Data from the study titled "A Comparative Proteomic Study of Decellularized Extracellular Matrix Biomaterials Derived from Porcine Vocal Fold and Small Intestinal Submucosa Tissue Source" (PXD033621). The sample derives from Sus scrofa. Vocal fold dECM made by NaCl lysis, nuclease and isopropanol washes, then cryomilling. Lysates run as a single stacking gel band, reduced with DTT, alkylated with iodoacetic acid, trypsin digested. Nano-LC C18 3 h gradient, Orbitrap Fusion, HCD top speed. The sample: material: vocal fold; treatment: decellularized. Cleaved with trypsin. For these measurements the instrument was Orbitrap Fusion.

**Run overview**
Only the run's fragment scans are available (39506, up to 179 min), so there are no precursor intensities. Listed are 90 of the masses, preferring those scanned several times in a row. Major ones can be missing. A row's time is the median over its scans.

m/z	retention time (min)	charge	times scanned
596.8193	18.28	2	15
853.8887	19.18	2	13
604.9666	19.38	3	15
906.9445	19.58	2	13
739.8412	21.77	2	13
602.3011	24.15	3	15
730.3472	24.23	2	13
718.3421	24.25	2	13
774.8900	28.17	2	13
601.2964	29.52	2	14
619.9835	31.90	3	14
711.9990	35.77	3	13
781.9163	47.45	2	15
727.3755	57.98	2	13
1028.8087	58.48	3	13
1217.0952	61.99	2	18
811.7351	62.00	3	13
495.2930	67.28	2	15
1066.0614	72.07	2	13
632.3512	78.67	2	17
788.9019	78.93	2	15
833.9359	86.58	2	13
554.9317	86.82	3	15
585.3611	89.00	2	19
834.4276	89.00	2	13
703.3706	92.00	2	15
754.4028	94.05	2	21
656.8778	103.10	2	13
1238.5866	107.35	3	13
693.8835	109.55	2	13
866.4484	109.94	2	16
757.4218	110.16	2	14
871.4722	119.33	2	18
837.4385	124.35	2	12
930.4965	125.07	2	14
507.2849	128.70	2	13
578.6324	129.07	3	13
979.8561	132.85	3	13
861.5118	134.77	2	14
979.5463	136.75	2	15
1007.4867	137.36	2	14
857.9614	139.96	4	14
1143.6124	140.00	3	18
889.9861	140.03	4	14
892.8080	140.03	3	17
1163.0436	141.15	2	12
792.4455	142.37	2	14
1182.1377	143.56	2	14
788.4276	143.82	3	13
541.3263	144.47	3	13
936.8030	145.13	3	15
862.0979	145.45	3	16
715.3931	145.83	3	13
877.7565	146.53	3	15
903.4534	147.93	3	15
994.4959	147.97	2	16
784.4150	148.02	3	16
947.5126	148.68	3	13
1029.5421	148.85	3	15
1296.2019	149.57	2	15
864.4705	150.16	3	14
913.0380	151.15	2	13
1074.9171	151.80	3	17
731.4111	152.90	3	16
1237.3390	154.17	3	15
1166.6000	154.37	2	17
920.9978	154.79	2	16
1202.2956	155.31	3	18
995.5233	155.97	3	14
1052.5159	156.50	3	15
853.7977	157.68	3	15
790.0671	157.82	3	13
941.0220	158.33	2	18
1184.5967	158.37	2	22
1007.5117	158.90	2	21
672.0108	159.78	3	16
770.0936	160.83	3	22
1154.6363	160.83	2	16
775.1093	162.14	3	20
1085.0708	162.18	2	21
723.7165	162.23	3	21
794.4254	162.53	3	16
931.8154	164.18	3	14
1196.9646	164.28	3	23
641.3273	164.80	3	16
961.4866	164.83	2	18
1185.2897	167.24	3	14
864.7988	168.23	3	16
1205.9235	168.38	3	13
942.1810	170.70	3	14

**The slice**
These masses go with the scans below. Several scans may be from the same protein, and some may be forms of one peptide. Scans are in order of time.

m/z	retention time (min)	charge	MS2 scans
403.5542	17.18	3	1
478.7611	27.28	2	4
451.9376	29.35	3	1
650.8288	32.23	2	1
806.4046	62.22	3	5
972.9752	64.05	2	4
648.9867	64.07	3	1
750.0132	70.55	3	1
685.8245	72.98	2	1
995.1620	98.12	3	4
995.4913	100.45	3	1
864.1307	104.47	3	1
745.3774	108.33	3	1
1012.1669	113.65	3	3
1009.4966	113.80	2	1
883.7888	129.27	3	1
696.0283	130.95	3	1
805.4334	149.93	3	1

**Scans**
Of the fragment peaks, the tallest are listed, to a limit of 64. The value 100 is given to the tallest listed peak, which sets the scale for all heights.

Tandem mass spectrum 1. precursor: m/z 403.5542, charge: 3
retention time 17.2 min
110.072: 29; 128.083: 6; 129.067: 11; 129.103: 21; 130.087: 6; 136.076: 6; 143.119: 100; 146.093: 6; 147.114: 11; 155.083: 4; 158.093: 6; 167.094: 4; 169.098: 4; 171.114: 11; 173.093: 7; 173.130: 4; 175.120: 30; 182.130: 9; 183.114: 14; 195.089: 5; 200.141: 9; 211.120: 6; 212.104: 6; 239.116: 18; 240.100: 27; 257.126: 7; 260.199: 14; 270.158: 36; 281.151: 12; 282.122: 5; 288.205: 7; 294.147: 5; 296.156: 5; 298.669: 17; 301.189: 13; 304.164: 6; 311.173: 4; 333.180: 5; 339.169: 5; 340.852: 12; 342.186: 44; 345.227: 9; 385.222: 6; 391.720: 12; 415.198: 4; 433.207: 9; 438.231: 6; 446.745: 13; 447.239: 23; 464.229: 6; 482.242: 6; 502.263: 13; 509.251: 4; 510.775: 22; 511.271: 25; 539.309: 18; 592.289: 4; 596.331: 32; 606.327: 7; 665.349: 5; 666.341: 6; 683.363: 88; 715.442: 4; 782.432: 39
Fragment matches: 110.07 is Imm-H | 143.12 is a2+ | 158.09 is y1-NH3+ | 167.09 is GH-CO internal | 171.11 is b2+ | 175.12 is y1+ | 195.09 is GH internal | 257.13 is QQ internal | 270.16 is y5++ | 282.12 is SGH internal | 288.21 is y2+ | 298.67 is y6++ | 333.18 is y7-H2O++ | 342.19 is y7++ | 345.23 is y3+ | 385.22 is y4-NH3+ | 391.72 is y8++ | 446.75 is y9-H2O++ | 447.24 is y9-NH3++ | 510.78 is y10-H2O++ | 511.27 is y10-NH3++ | 539.31 is y5+ | 596.33 is y6+ | 665.35 is y7-H2O+ | 666.34 is y7-NH3+ | 683.36 is y7+ | 782.43 is y8+
Assignment: GLQQVSGHGGLR
Reliability: confident, 99%

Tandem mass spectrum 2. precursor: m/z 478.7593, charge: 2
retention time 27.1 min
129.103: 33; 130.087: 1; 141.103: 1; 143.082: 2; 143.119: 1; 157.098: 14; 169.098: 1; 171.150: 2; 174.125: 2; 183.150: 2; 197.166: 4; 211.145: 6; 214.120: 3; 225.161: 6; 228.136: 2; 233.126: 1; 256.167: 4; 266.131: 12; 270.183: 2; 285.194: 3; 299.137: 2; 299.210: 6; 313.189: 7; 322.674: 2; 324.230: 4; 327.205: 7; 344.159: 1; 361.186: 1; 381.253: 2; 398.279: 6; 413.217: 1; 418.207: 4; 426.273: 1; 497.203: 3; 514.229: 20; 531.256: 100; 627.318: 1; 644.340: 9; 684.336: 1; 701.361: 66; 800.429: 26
Fragment matches: 129.10 is a2+ | 130.09 is y1-NH3+ | 157.10 is b2+ | 256.17 is b3+ | 684.34 is y5-NH3+ | 701.36 is y5+ | 800.43 is y6+
Assignment: GVVDYYLK
Reliability: leaning, 65%

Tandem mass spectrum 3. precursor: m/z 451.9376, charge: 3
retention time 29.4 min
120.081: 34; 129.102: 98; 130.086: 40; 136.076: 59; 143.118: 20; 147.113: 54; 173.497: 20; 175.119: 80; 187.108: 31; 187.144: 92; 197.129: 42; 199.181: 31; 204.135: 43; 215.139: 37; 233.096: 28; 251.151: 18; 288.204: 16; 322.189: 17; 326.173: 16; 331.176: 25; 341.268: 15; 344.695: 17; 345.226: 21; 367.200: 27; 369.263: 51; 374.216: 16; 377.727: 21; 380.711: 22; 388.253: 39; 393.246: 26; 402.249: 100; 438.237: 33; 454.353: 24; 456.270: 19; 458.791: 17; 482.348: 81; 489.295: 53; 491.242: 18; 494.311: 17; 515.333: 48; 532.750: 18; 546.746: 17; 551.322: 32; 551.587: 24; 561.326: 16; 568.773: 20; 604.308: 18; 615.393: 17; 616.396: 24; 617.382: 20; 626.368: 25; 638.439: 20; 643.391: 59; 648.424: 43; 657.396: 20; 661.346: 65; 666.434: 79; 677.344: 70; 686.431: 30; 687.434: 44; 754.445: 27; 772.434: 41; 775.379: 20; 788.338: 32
Fragment matches: 120.08 is b2-NH3++ | 129.10 is y1-H2O+ | 130.09 is y1-NH3+ | 136.08 is Imm-Y | 147.11 is y1+ | 187.11 is y2-NH3+ | 204.14 is y2+ | 322.19 is HLA internal | 341.27 is a3+ | 344.70 is y6++ | 367.20 is y3+ | 369.26 is b3+ | 393.25 is b7-H2O++ | 402.25 is b7++ | 438.24 is y4+ | 454.35 is a4+ | 458.79 is b8++ | 482.35 is b4+ | 494.31 is b9++ | 551.32 is y5+ | 638.44 is a6+ | 648.42 is b6-H2O+ | 666.43 is b6+
Assignment: RVIIPSHLAYGK
Reliability: confident, 99%

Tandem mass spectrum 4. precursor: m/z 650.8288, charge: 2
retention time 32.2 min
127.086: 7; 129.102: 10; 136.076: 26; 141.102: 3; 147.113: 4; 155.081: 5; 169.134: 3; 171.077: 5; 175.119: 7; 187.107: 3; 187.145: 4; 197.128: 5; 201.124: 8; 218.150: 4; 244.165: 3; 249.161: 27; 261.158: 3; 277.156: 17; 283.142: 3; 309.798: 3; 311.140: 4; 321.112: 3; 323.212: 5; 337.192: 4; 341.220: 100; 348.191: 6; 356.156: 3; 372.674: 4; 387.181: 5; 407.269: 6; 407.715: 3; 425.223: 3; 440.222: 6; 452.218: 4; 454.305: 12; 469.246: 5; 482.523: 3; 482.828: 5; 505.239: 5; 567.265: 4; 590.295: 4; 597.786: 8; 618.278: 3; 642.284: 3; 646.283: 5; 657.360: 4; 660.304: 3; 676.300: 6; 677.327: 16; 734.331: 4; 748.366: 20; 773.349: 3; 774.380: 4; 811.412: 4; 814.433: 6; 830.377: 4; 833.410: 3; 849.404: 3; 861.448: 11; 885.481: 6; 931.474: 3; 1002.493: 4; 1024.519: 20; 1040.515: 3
Fragment matches: 129.10 is y1-H2O+ | 136.08 is Imm-Y | 147.11 is y1+ | 249.16 is a2+ | 261.16 is y2+ | 277.16 is b2+ | 348.19 is y3+ | 440.22 is b3+ | 590.30 is y5+ | 660.30 is y6-NH3+ | 677.33 is y6+ | 748.37 is y7+ | 861.45 is y8+ | 1024.52 is y9+ | 1040.52 is b9+
Assignment: YLYLASNQSNK
Reliability: confident, 99%

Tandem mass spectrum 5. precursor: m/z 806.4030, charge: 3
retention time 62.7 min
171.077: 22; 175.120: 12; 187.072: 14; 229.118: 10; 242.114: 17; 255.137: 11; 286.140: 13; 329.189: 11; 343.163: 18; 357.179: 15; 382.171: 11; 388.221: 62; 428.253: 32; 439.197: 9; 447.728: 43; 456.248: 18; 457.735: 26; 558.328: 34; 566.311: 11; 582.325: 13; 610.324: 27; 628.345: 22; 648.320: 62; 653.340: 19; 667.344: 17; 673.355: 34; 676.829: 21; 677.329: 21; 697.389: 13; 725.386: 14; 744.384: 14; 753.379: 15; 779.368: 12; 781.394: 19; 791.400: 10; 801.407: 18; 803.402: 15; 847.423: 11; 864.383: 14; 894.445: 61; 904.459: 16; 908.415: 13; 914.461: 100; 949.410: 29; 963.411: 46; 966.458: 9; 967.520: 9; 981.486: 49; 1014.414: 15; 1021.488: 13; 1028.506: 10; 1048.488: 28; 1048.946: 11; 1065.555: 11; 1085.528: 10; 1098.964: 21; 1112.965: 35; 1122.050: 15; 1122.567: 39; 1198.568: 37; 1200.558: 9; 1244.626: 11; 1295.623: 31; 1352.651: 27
Fragment matches: none made
Assignment: not identified

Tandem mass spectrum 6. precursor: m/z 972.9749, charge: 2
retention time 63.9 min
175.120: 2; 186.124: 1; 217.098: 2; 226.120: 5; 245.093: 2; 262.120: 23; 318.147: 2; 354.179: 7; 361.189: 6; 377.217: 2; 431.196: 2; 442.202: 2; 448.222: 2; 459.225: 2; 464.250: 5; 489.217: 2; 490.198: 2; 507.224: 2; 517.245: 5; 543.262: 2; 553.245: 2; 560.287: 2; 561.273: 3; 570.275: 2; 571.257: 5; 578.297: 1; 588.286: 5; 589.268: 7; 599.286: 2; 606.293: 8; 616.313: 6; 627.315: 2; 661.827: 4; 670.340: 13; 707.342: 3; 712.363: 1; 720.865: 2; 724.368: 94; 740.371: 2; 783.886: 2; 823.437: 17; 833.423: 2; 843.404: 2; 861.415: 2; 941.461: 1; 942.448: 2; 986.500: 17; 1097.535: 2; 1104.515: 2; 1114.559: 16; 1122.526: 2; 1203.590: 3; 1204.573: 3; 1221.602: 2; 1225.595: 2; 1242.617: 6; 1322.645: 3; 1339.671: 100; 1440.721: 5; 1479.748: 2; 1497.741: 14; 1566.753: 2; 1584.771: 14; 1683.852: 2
Fragment matches: 175.12 is y1+ | 226.12 is PQ internal | 245.09 is b2-NH3+ | 262.12 is b2+ | 354.18 is PQQ internal | 361.19 is b3+ | 377.22 is y3+ | 431.20 is b4-NH3+ | 448.22 is b4+ | 464.25 is y4+ | 517.25 is PQQY internal | 578.30 is a6+ | 588.29 is b6-H2O+ | 589.27 is b6-NH3+ | 606.29 is b6+ | 616.31 is PQQYV internal | 627.32 is y5+ | 661.83 is y11-NH3++ | 670.34 is y11++ | 707.34 is y6-NH3+ | 720.87 is y12++ | 724.37 is y6+ | 740.37 is y13-H2O++ | 783.89 is y14-H2O++ | 823.44 is y7+ | 833.42 is y15-H2O++ | 941.46 is b9-H2O+ | 986.50 is y8+ | 1097.54 is y9-NH3+ | 1104.52 is b10-H2O+ | 1114.56 is y9+ | 1122.53 is b10+ | 1203.59 is b11-H2O+ | 1204.57 is b11-NH3+ | 1221.60 is b11+ | 1225.60 is y10-NH3+ | 1242.62 is y10+ | 1322.65 is y11-NH3+ | 1339.67 is y11+ | 1440.72 is y12+ | 1497.74 is y13+ | 1566.75 is y14-H2O+ | 1584.77 is y14+ | 1683.85 is y15+
Assignment: FNVSGTPQQYVPYSTTR
Reliability: confident, 99%

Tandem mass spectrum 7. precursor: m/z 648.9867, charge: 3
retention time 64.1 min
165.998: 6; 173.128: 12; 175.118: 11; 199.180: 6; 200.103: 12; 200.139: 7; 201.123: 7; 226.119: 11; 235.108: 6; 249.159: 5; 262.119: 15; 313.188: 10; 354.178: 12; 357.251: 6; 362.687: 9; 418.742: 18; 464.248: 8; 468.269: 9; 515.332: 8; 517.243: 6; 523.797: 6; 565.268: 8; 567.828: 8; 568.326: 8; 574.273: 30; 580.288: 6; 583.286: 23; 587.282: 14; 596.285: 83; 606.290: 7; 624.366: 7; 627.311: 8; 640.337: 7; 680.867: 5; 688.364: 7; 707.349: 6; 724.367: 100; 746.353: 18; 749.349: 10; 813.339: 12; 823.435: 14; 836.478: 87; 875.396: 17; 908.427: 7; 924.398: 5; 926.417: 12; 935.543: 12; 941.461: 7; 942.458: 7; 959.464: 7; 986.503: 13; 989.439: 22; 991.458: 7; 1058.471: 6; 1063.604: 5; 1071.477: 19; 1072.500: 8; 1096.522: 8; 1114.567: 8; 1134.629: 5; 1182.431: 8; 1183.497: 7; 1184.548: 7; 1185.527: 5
Same neutral mass as scan 6, at another charge and at about the same time. The peaks in common include scan 6's b6+, y1+, y4+, y5+, y6+, y7+, y8+ and y9+.
Fragment matches: 175.12 is y1+ | 262.12 is b2+ | 354.18 is y6-NH3++ | 362.69 is y6++ | 464.25 is y4+ | 517.24 is PQQY internal | 606.29 is b6+ | 627.31 is y5+ | 724.37 is y6+ | 823.44 is y7+ | 941.46 is b9-H2O+ | 942.46 is b9-H2O+ isotope | 959.46 is b9+ | 986.50 is y8+ | 1114.57 is y9+
Assignment: FNVSGTPQQYVPYSTTR
Reliability: confident, 99%

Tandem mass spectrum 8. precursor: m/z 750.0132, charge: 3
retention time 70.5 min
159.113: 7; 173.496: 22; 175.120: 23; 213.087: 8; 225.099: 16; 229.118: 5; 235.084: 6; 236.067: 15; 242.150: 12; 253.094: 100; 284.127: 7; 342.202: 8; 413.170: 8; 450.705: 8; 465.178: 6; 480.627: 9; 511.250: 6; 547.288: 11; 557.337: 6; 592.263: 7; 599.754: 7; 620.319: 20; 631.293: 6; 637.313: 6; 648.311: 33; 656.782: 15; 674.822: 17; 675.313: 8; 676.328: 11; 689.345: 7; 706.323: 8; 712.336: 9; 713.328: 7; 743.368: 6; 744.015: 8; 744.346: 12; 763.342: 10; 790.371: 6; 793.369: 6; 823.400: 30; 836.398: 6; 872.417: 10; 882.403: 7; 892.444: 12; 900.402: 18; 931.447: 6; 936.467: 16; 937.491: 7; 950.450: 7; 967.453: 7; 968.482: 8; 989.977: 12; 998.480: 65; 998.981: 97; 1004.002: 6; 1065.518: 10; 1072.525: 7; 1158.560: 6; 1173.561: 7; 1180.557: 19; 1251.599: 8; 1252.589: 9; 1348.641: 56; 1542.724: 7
Fragment matches: 175.12 is y1+ | 213.09 is PD internal | 225.10 is a2+ | 229.12 is DL internal | 235.08 is b2-H2O+ | 242.15 is LQ internal | 253.09 is b2+ | 284.13 is PAD internal | 413.17 is PADE internal | 450.71 is b8++ | 465.18 is b4+ | 547.29 is y5+ | 592.26 is b11++ | 648.31 is PDLQGH internal | 656.78 is b12++ | 674.82 is y12++ | 676.33 is y6+ | 706.32 is b6+ | 713.33 is b13++ | 743.37 is y13++ | 744.02 is p-H2O+++ | 744.35 is p-NH3+++ | 763.34 is b7+ | 823.40 is y7+ | 882.40 is b8-H2O+ | 892.44 is y16++ | 900.40 is b8+ | 936.47 is y8+ | 989.98 is y18-NH3++ | 998.48 is y18++ | 998.98 is y18++ isotope | 1065.52 is y9+ | 1180.56 is y10+ | 1251.60 is y11+ | 1348.64 is y12+ | 1542.72 is y14+
Assignment: DHPDLQGHPADEIFESIGDR
Reliability: confident, 99%

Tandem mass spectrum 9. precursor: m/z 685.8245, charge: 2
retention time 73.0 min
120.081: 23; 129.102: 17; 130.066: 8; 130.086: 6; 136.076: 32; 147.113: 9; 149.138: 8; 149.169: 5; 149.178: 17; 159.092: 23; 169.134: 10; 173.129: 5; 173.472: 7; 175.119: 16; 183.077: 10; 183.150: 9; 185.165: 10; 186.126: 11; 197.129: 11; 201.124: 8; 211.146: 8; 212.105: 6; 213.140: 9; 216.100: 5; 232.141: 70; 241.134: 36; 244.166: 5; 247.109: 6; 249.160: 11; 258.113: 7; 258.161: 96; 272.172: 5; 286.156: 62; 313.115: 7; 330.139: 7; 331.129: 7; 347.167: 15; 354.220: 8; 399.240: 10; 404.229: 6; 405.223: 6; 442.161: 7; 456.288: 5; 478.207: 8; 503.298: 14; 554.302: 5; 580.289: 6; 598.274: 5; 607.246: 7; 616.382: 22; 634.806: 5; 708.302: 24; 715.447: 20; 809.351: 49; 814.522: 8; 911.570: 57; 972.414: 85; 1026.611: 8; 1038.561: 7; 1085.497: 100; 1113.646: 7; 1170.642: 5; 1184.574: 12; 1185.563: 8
Fragment matches: 136.08 is Imm-Y | 159.09 is Imm-W | 175.12 is y1+ | 232.14 is y2+ | 258.16 is a2+ | 286.16 is b2+ | 330.14 is y3-NH3+ | 347.17 is y3+ | 399.24 is b3+ | 478.21 is y4+ | 607.25 is y5+ | 708.30 is y6+ | 809.35 is y7+ | 972.41 is y8+ | 1085.50 is y9+ | 1184.57 is y10+
Assignment: WVIYTTEMN(+0.98)GR
Reliability: confident, 99%

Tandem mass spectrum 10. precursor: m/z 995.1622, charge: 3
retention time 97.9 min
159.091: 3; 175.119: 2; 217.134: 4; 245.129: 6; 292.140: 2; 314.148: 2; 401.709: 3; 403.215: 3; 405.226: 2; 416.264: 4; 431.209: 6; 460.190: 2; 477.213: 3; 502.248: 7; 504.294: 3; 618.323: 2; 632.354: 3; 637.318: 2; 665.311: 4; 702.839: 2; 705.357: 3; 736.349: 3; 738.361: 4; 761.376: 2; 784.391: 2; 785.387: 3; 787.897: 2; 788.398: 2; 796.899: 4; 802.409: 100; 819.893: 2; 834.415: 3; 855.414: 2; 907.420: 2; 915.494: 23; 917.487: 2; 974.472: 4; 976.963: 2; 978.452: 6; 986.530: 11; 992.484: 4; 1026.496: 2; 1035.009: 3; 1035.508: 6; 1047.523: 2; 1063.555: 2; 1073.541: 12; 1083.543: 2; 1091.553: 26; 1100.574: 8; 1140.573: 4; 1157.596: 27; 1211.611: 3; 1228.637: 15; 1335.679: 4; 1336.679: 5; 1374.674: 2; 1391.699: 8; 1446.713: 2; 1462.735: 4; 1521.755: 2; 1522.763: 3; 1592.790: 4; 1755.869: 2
Fragment matches: 159.09 is Imm-W | 175.12 is y1+ | 217.13 is PF-CO internal | 245.13 is PF internal | 292.14 is b3+ | 314.15 is AGNA internal | 401.71 is y7++ | 405.23 is b4+ | 416.26 is y3+ | 431.21 is PFW internal | 502.25 is PFWA internal | 504.29 is b5+ | 618.32 is y5+ | 632.35 is b6+ | 665.31 is PFWAY internal | 705.36 is y6+ | 736.35 is PFWAYA internal | 761.38 is b14++ | 784.39 is y7-H2O+ | 785.39 is y7-NH3+ | 787.90 is b15-H2O++ | 788.40 is b15-H2O++ isotope | 796.90 is b15++ | 802.41 is y7+ | 834.42 is b8+ | 915.49 is y8+ | 974.47 is b10-H2O+ | 986.53 is y9+ | 992.48 is b10+ | 1026.50 is b20-NH3++ | 1035.01 is b20++ | 1035.51 is b20++ isotope | 1063.56 is a11+ | 1073.54 is b11-H2O+ | 1083.54 is y10-NH3+ | 1091.55 is b11+ | 1100.57 is y10+ | 1140.57 is y11-NH3+ | 1157.60 is y11+ | 1211.61 is y12-NH3+ | 1228.64 is y12+ | 1335.68 is b13+ | 1336.68 is b13+ isotope | 1374.67 is y13-NH3+ | 1391.70 is y13+ | 1462.74 is y14+ | 1521.76 is b14+ | 1522.76 is b14+ isotope | 1592.79 is b15+ | 1755.87 is b16+
Assignment: GPHLVQSDGTVPFWAYAGNAIPSSDQIR
Reliability: confident, 99%

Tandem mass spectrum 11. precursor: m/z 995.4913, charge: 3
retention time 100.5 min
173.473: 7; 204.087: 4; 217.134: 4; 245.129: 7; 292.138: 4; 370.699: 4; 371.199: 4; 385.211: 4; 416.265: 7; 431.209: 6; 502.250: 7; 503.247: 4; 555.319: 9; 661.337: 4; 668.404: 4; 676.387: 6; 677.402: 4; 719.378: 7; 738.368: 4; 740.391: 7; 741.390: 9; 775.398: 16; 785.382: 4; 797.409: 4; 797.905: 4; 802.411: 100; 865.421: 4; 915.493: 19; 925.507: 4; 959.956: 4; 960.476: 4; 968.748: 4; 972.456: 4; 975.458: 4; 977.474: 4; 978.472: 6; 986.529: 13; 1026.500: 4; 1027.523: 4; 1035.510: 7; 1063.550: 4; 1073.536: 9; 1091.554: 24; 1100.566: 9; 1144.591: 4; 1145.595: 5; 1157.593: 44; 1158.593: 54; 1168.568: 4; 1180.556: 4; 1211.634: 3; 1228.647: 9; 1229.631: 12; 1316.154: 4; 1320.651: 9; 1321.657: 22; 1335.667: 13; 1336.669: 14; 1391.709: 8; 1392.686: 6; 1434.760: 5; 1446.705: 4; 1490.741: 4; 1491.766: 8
Fragment matches: 217.13 is PF-CO internal | 245.13 is PF internal | 292.14 is b3+ | 385.21 is IPSS internal | 416.27 is y3+ | 431.21 is PFW internal | 502.25 is PFWA internal | 719.38 is b7+ | 785.38 is y7-NH3+ | 802.41 is y7+ | 915.49 is y8+ | 975.46 is b10-NH3+ | 986.53 is y9+ | 1026.50 is b20-NH3++ | 1063.55 is a11+ | 1073.54 is b11-H2O+ | 1091.55 is b11+ | 1100.57 is y10+ | 1157.59 is y11+ | 1158.59 is y11+ isotope | 1228.65 is y12+ | 1335.67 is b13+ | 1336.67 is b13+ isotope | 1391.71 is y13+
Assignment: GPHLVQSDGTVPFWAYAGNAIPSSDQIR picked at isotope +1
Reliability: doubtful, 35%
Next best: GPHLVQSDGTVPFWAYAGN(+0.98)AIPSSDQIR (doubtful, 30%)
A deamidated peptide is hard to tell from a heavier isotope of the unmodified one.

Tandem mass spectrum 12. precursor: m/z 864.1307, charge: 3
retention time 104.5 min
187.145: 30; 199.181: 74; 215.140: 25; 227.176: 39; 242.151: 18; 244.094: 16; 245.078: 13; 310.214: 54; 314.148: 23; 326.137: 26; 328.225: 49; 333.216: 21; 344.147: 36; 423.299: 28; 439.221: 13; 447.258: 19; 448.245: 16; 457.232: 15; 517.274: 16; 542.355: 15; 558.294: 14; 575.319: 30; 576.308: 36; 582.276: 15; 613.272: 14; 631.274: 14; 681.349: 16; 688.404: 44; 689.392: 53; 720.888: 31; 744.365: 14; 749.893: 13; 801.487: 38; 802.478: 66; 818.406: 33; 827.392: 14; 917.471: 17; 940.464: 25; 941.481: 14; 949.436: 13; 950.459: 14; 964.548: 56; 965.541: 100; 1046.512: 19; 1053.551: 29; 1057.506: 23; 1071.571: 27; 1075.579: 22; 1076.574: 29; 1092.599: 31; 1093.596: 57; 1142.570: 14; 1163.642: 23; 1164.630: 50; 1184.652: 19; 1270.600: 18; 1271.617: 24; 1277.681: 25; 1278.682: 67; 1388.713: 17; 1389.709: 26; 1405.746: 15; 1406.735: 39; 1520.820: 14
Fragment matches: 187.15 is IT-CO internal | 199.18 is a2+ | 215.14 is IT internal | 227.18 is b2+ | 242.15 is QI internal | 244.09 is QD internal | 310.21 is b3-H2O+ | 314.15 is QNA internal | 328.23 is b3+ | 333.22 is y3+ | 423.30 is b4-H2O+ | 447.26 is y4+ | 542.36 is b5+ | 558.29 is y5-NH3+ | 575.32 is y5+ | 688.40 is y6+ | 801.49 is y7+ | 964.55 is y8+ | 1053.55 is b10-H2O+ | 1071.57 is b10+ | 1075.58 is y9-H2O+ | 1076.57 is y9-NH3+ | 1093.60 is y9+ | 1164.63 is y10+ | 1184.65 is b11+ | 1278.68 is y11+ | 1388.71 is y12-H2O+ | 1389.71 is y12-NH3+ | 1406.74 is y12+
Assignment: IITITGTQDQIQNAQ(+0.98)YLLQNSVK
Reliability: doubtful, 35%
Next best: IITITGTQDQIQN(+0.98)AQYLLQNSVK (doubtful, 30%); IITITGTQDQIQNAQYLLQN(+0.98)SVK (doubtful, 10%); IITITGTQDQIQNAQYLLQ(+0.98)NSVK (doubtful, 10%)
Positional isomers that this scan does not fully resolve.

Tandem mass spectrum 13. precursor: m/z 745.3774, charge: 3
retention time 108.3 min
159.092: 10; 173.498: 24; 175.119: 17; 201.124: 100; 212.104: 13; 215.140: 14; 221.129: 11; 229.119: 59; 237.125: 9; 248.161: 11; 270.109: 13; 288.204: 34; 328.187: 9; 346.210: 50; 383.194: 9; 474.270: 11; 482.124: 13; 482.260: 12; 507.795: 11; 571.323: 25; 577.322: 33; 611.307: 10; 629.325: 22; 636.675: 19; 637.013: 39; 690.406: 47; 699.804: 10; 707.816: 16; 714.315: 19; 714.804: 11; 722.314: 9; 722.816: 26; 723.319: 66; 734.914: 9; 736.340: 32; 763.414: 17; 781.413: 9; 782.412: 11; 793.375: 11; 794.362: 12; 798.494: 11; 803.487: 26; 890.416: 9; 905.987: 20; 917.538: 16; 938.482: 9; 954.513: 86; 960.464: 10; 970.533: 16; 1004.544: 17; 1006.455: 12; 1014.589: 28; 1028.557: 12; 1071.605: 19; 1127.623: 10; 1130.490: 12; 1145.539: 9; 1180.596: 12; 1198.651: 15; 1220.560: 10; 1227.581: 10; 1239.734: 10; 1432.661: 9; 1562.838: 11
Fragment matches: 159.09 is Imm-W | 248.16 is y2+ | 270.11 is GPD internal | 507.80 is y9++ | 577.32 is y5+ | 690.41 is y6+ | 707.82 is b13-NH3++ | 736.34 is b5+ | 793.38 is b6+ | 803.49 is y7+ | 890.42 is b7+ | 917.54 is y8+ | 1014.59 is y9+ | 1071.61 is y10+ | 1220.56 is b11+
Assignment: KIWC(+58.01)FGPDGTGPNILTDITK
Reliability: confident, 99%

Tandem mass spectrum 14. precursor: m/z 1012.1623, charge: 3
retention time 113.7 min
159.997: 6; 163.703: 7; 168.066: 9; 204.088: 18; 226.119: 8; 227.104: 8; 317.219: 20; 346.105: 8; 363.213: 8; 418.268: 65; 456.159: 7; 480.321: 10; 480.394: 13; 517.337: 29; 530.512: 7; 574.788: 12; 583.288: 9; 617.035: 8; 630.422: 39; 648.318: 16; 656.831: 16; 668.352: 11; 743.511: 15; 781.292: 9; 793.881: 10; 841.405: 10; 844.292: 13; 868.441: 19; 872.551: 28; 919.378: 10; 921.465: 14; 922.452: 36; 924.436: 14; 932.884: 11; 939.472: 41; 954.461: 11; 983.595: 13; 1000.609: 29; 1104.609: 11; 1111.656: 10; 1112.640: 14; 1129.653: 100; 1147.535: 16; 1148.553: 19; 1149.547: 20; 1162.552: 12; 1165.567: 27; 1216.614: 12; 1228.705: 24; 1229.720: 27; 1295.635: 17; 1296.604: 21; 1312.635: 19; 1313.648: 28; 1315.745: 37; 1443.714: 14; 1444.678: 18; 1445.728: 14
Fragment matches: 227.10 is PE internal | 317.22 is y3+ | 418.27 is y4+ | 517.34 is y5+ | 583.29 is b11++ | 630.42 is y6+ | 648.32 is b12-NH3++ | 656.83 is b12++ | 668.35 is b6+ | 743.51 is y7+ | 781.29 is PEFMEM(+15.99) internal | 868.44 is b8+ | 872.55 is y8+ | 921.47 is b9-H2O+ | 922.45 is b9-NH3+ | 939.47 is b9+ | 983.60 is y9-NH3+ | 1000.61 is y9+ | 1111.66 is y10-H2O+ | 1112.64 is y10-NH3+ | 1129.65 is y10+ | 1148.55 is y20++ | 1165.57 is b11+ | 1228.71 is y11+ | 1312.64 is b12+ | 1313.65 is b12+ isotope | 1315.75 is y12+ | 1444.68 is b26++
Assignment: QFAAIHAEAPEFMEM(+15.99)SVEQEILVTGIK
Reliability: tentative, 50%
Next best: QFAAIHAEAPEFM(+15.99)EMSVEQEILVTGIK (tentative, 40%)
Positional isomers that this scan does not fully resolve.

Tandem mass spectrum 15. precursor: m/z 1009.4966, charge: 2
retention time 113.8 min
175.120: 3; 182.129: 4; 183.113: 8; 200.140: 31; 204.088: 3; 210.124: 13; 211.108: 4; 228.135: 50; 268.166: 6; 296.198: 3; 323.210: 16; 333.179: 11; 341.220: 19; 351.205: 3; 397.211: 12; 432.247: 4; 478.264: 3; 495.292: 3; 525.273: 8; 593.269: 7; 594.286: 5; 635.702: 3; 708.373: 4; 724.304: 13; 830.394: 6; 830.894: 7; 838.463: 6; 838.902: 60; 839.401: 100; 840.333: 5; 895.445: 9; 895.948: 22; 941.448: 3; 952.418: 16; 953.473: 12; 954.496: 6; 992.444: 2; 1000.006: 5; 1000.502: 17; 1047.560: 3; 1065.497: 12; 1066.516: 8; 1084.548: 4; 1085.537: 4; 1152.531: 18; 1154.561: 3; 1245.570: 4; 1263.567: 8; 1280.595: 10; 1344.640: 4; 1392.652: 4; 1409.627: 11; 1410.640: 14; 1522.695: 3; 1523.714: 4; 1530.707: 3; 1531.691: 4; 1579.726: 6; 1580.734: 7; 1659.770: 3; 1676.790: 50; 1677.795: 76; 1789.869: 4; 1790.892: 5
Fragment matches: 200.14 is a2+ | 210.12 is b2-H2O+ | 211.11 is b2-NH3+ | 228.14 is b2+ | 268.17 is IPG internal | 323.21 is b3-H2O+ | 333.18 is y3+ | 341.22 is b3+ | 397.21 is PGLE internal | 432.25 is y4+ | 478.26 is b5-NH3+ | 495.29 is b5+ | 525.27 is PGLEQ internal | 593.27 is y5+ | 724.30 is y6+ | 830.39 is y15-NH3++ | 830.89 is y15-NH3++ isotope | 838.90 is y15++ | 839.40 is y15++ isotope | 895.45 is y16++ | 895.95 is y16++ isotope | 952.42 is y8+ | 1000.01 is p-H2O++ | 1000.50 is p-NH3++ | 1065.50 is y9+ | 1152.53 is y10+ | 1263.57 is y11-NH3+ | 1280.60 is y11+ | 1409.63 is y12+ | 1410.64 is y12+ isotope | 1522.70 is y13+ | 1579.73 is y14+ | 1580.73 is y14+ isotope | 1659.77 is y15-NH3+ | 1676.79 is y15+ | 1677.80 is y15+ isotope | 1789.87 is y16+
Assignment: QVIPGLEQSLLDMC(+58.01)VGEK picked at isotope +1
Reliability: leaning, 70%
Next best: QVIPGLEQ(+0.98)SLLDMC(+58.01)VGEK (doubtful, 10%)
A deamidated peptide is hard to tell from a heavier isotope of the unmodified one.

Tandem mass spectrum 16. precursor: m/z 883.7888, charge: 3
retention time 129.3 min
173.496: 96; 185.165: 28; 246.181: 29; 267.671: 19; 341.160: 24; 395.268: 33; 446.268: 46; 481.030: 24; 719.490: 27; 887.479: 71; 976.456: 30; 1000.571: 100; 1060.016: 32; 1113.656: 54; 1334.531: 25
Fragment matches: 185.17 is a2+ | 246.18 is y2+ | 395.27 is b4-H2O+ | 446.27 is y4+ | 887.48 is y8+ | 1000.57 is y9+ | 1113.66 is y10+
Assignment: LVSLETSC(+58.01)TPSTTSAILDNLVAEVK
Reliability: tentative, 60%

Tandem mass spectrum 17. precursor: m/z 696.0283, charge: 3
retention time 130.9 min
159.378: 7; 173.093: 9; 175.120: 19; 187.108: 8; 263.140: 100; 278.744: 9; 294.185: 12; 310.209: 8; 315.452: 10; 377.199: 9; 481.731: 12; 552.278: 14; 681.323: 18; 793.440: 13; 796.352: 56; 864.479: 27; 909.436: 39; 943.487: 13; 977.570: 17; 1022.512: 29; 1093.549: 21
Fragment matches: 173.09 is a2+ | 175.12 is y1+ | 263.14 is YV internal | 552.28 is y4+ | 681.32 is y5+ | 796.35 is y6+ | 909.44 is y7+ | 943.49 is y17++ | 1022.51 is y8+ | 1093.55 is y9+
Assignment: EAPPSPLTSLALLDEYVDR
Reliability: fairly confident, 90%

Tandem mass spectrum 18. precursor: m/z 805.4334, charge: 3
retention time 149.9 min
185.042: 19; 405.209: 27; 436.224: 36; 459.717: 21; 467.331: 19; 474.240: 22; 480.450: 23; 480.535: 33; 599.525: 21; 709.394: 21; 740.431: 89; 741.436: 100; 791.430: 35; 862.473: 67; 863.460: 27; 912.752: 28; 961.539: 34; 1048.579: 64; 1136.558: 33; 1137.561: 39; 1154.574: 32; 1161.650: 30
Fragment matches: 436.22 is y4+ | 791.43 is y7+ | 862.47 is y8+ | 961.54 is y9+ | 1048.58 is y10+ | 1136.56 is b13-H2O+ | 1137.56 is b13-H2O+ isotope | 1154.57 is b13+ | 1161.65 is y11+
Assignment: LGLAAEGSPAGETVISVAELISAMK
Reliability: fairly confident, 90%

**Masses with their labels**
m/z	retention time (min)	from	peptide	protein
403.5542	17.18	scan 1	GLQQVSGHGGLR	NDUFA12
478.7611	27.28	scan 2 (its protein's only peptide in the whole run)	GVVDYYLK (uncertain)	ZBTB7A, if the peptide is right (rests on one peptide)
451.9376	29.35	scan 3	RVIIPSHLAYGK	peptidylprolyl isomerase (A0A4X1WDW0)
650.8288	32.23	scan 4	YLYLASNQSNK	Amine oxidase (A0A480RZM1)
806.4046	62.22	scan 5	not assigned	-
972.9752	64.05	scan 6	FNVSGTPQQYVPYSTTR	NDUFA12
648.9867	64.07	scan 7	FNVSGTPQQYVPYSTTR	NDUFA12
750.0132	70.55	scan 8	DHPDLQGHPADEIFESIGDR	LMAN1
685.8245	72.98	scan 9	WVIYTTEMN(+0.98)GR	NDUFA12
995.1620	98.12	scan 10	GPHLVQSDGTVPFWAYAGNAIPSSDQIR	LMAN1
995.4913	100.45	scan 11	GPHLVQSDGTVPFWAYAGNAIPSSDQIR picked at isotope +1 (only a guess)	LMAN1, if the peptide is right
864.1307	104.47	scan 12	IITITGTQDQIQNAQ(+0.98)YLLQNSVK (site uncertain)	HNRNPK
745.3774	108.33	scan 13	KIWC(+58.01)FGPDGTGPNILTDITK	Elongation factor 2 (A0A8D1M3L4)
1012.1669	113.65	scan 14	QFAAIHAEAPEFMEM(+15.99)SVEQEILVTGIK (site uncertain)	ATP5F1B
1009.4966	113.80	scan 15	QVIPGLEQSLLDMC(+58.01)VGEK picked at isotope +1 (uncertain)	peptidylprolyl isomerase (A0A4X1WDW0), if the peptide is right
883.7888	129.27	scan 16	LVSLETSC(+58.01)TPSTTSAILDNLVAEVK (uncertain)	EMI domain-containing protein (A0A8D1WEG5), if the peptide is right
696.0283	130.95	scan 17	EAPPSPLTSLALLDEYVDR	EMI domain-containing protein (A0A8D1WEG5)
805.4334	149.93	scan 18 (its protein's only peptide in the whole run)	LGLAAEGSPAGETVISVAELISAMK	Mitochondrial proton/calcium exchanger protein (A0A4X1T0Y5) (rests on one peptide)

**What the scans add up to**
- Scans 1, 6, 7 and 9: 3 peptides of NADH dehydrogenase [ubiquinone] 1 alpha subcomplex subunit 12 (NDUFA12, A0A4X1SJF2). These scans cover residues 10-21, 61-71 and 115-131 of its 145 residues.
- Scans 8 and 10: 2 peptides of Lectin, mannose binding 1 (LMAN1, F1SMS8). These scans cover residues 62-89 and 318-337 of its 518 residues. Scan 11 may belong here too.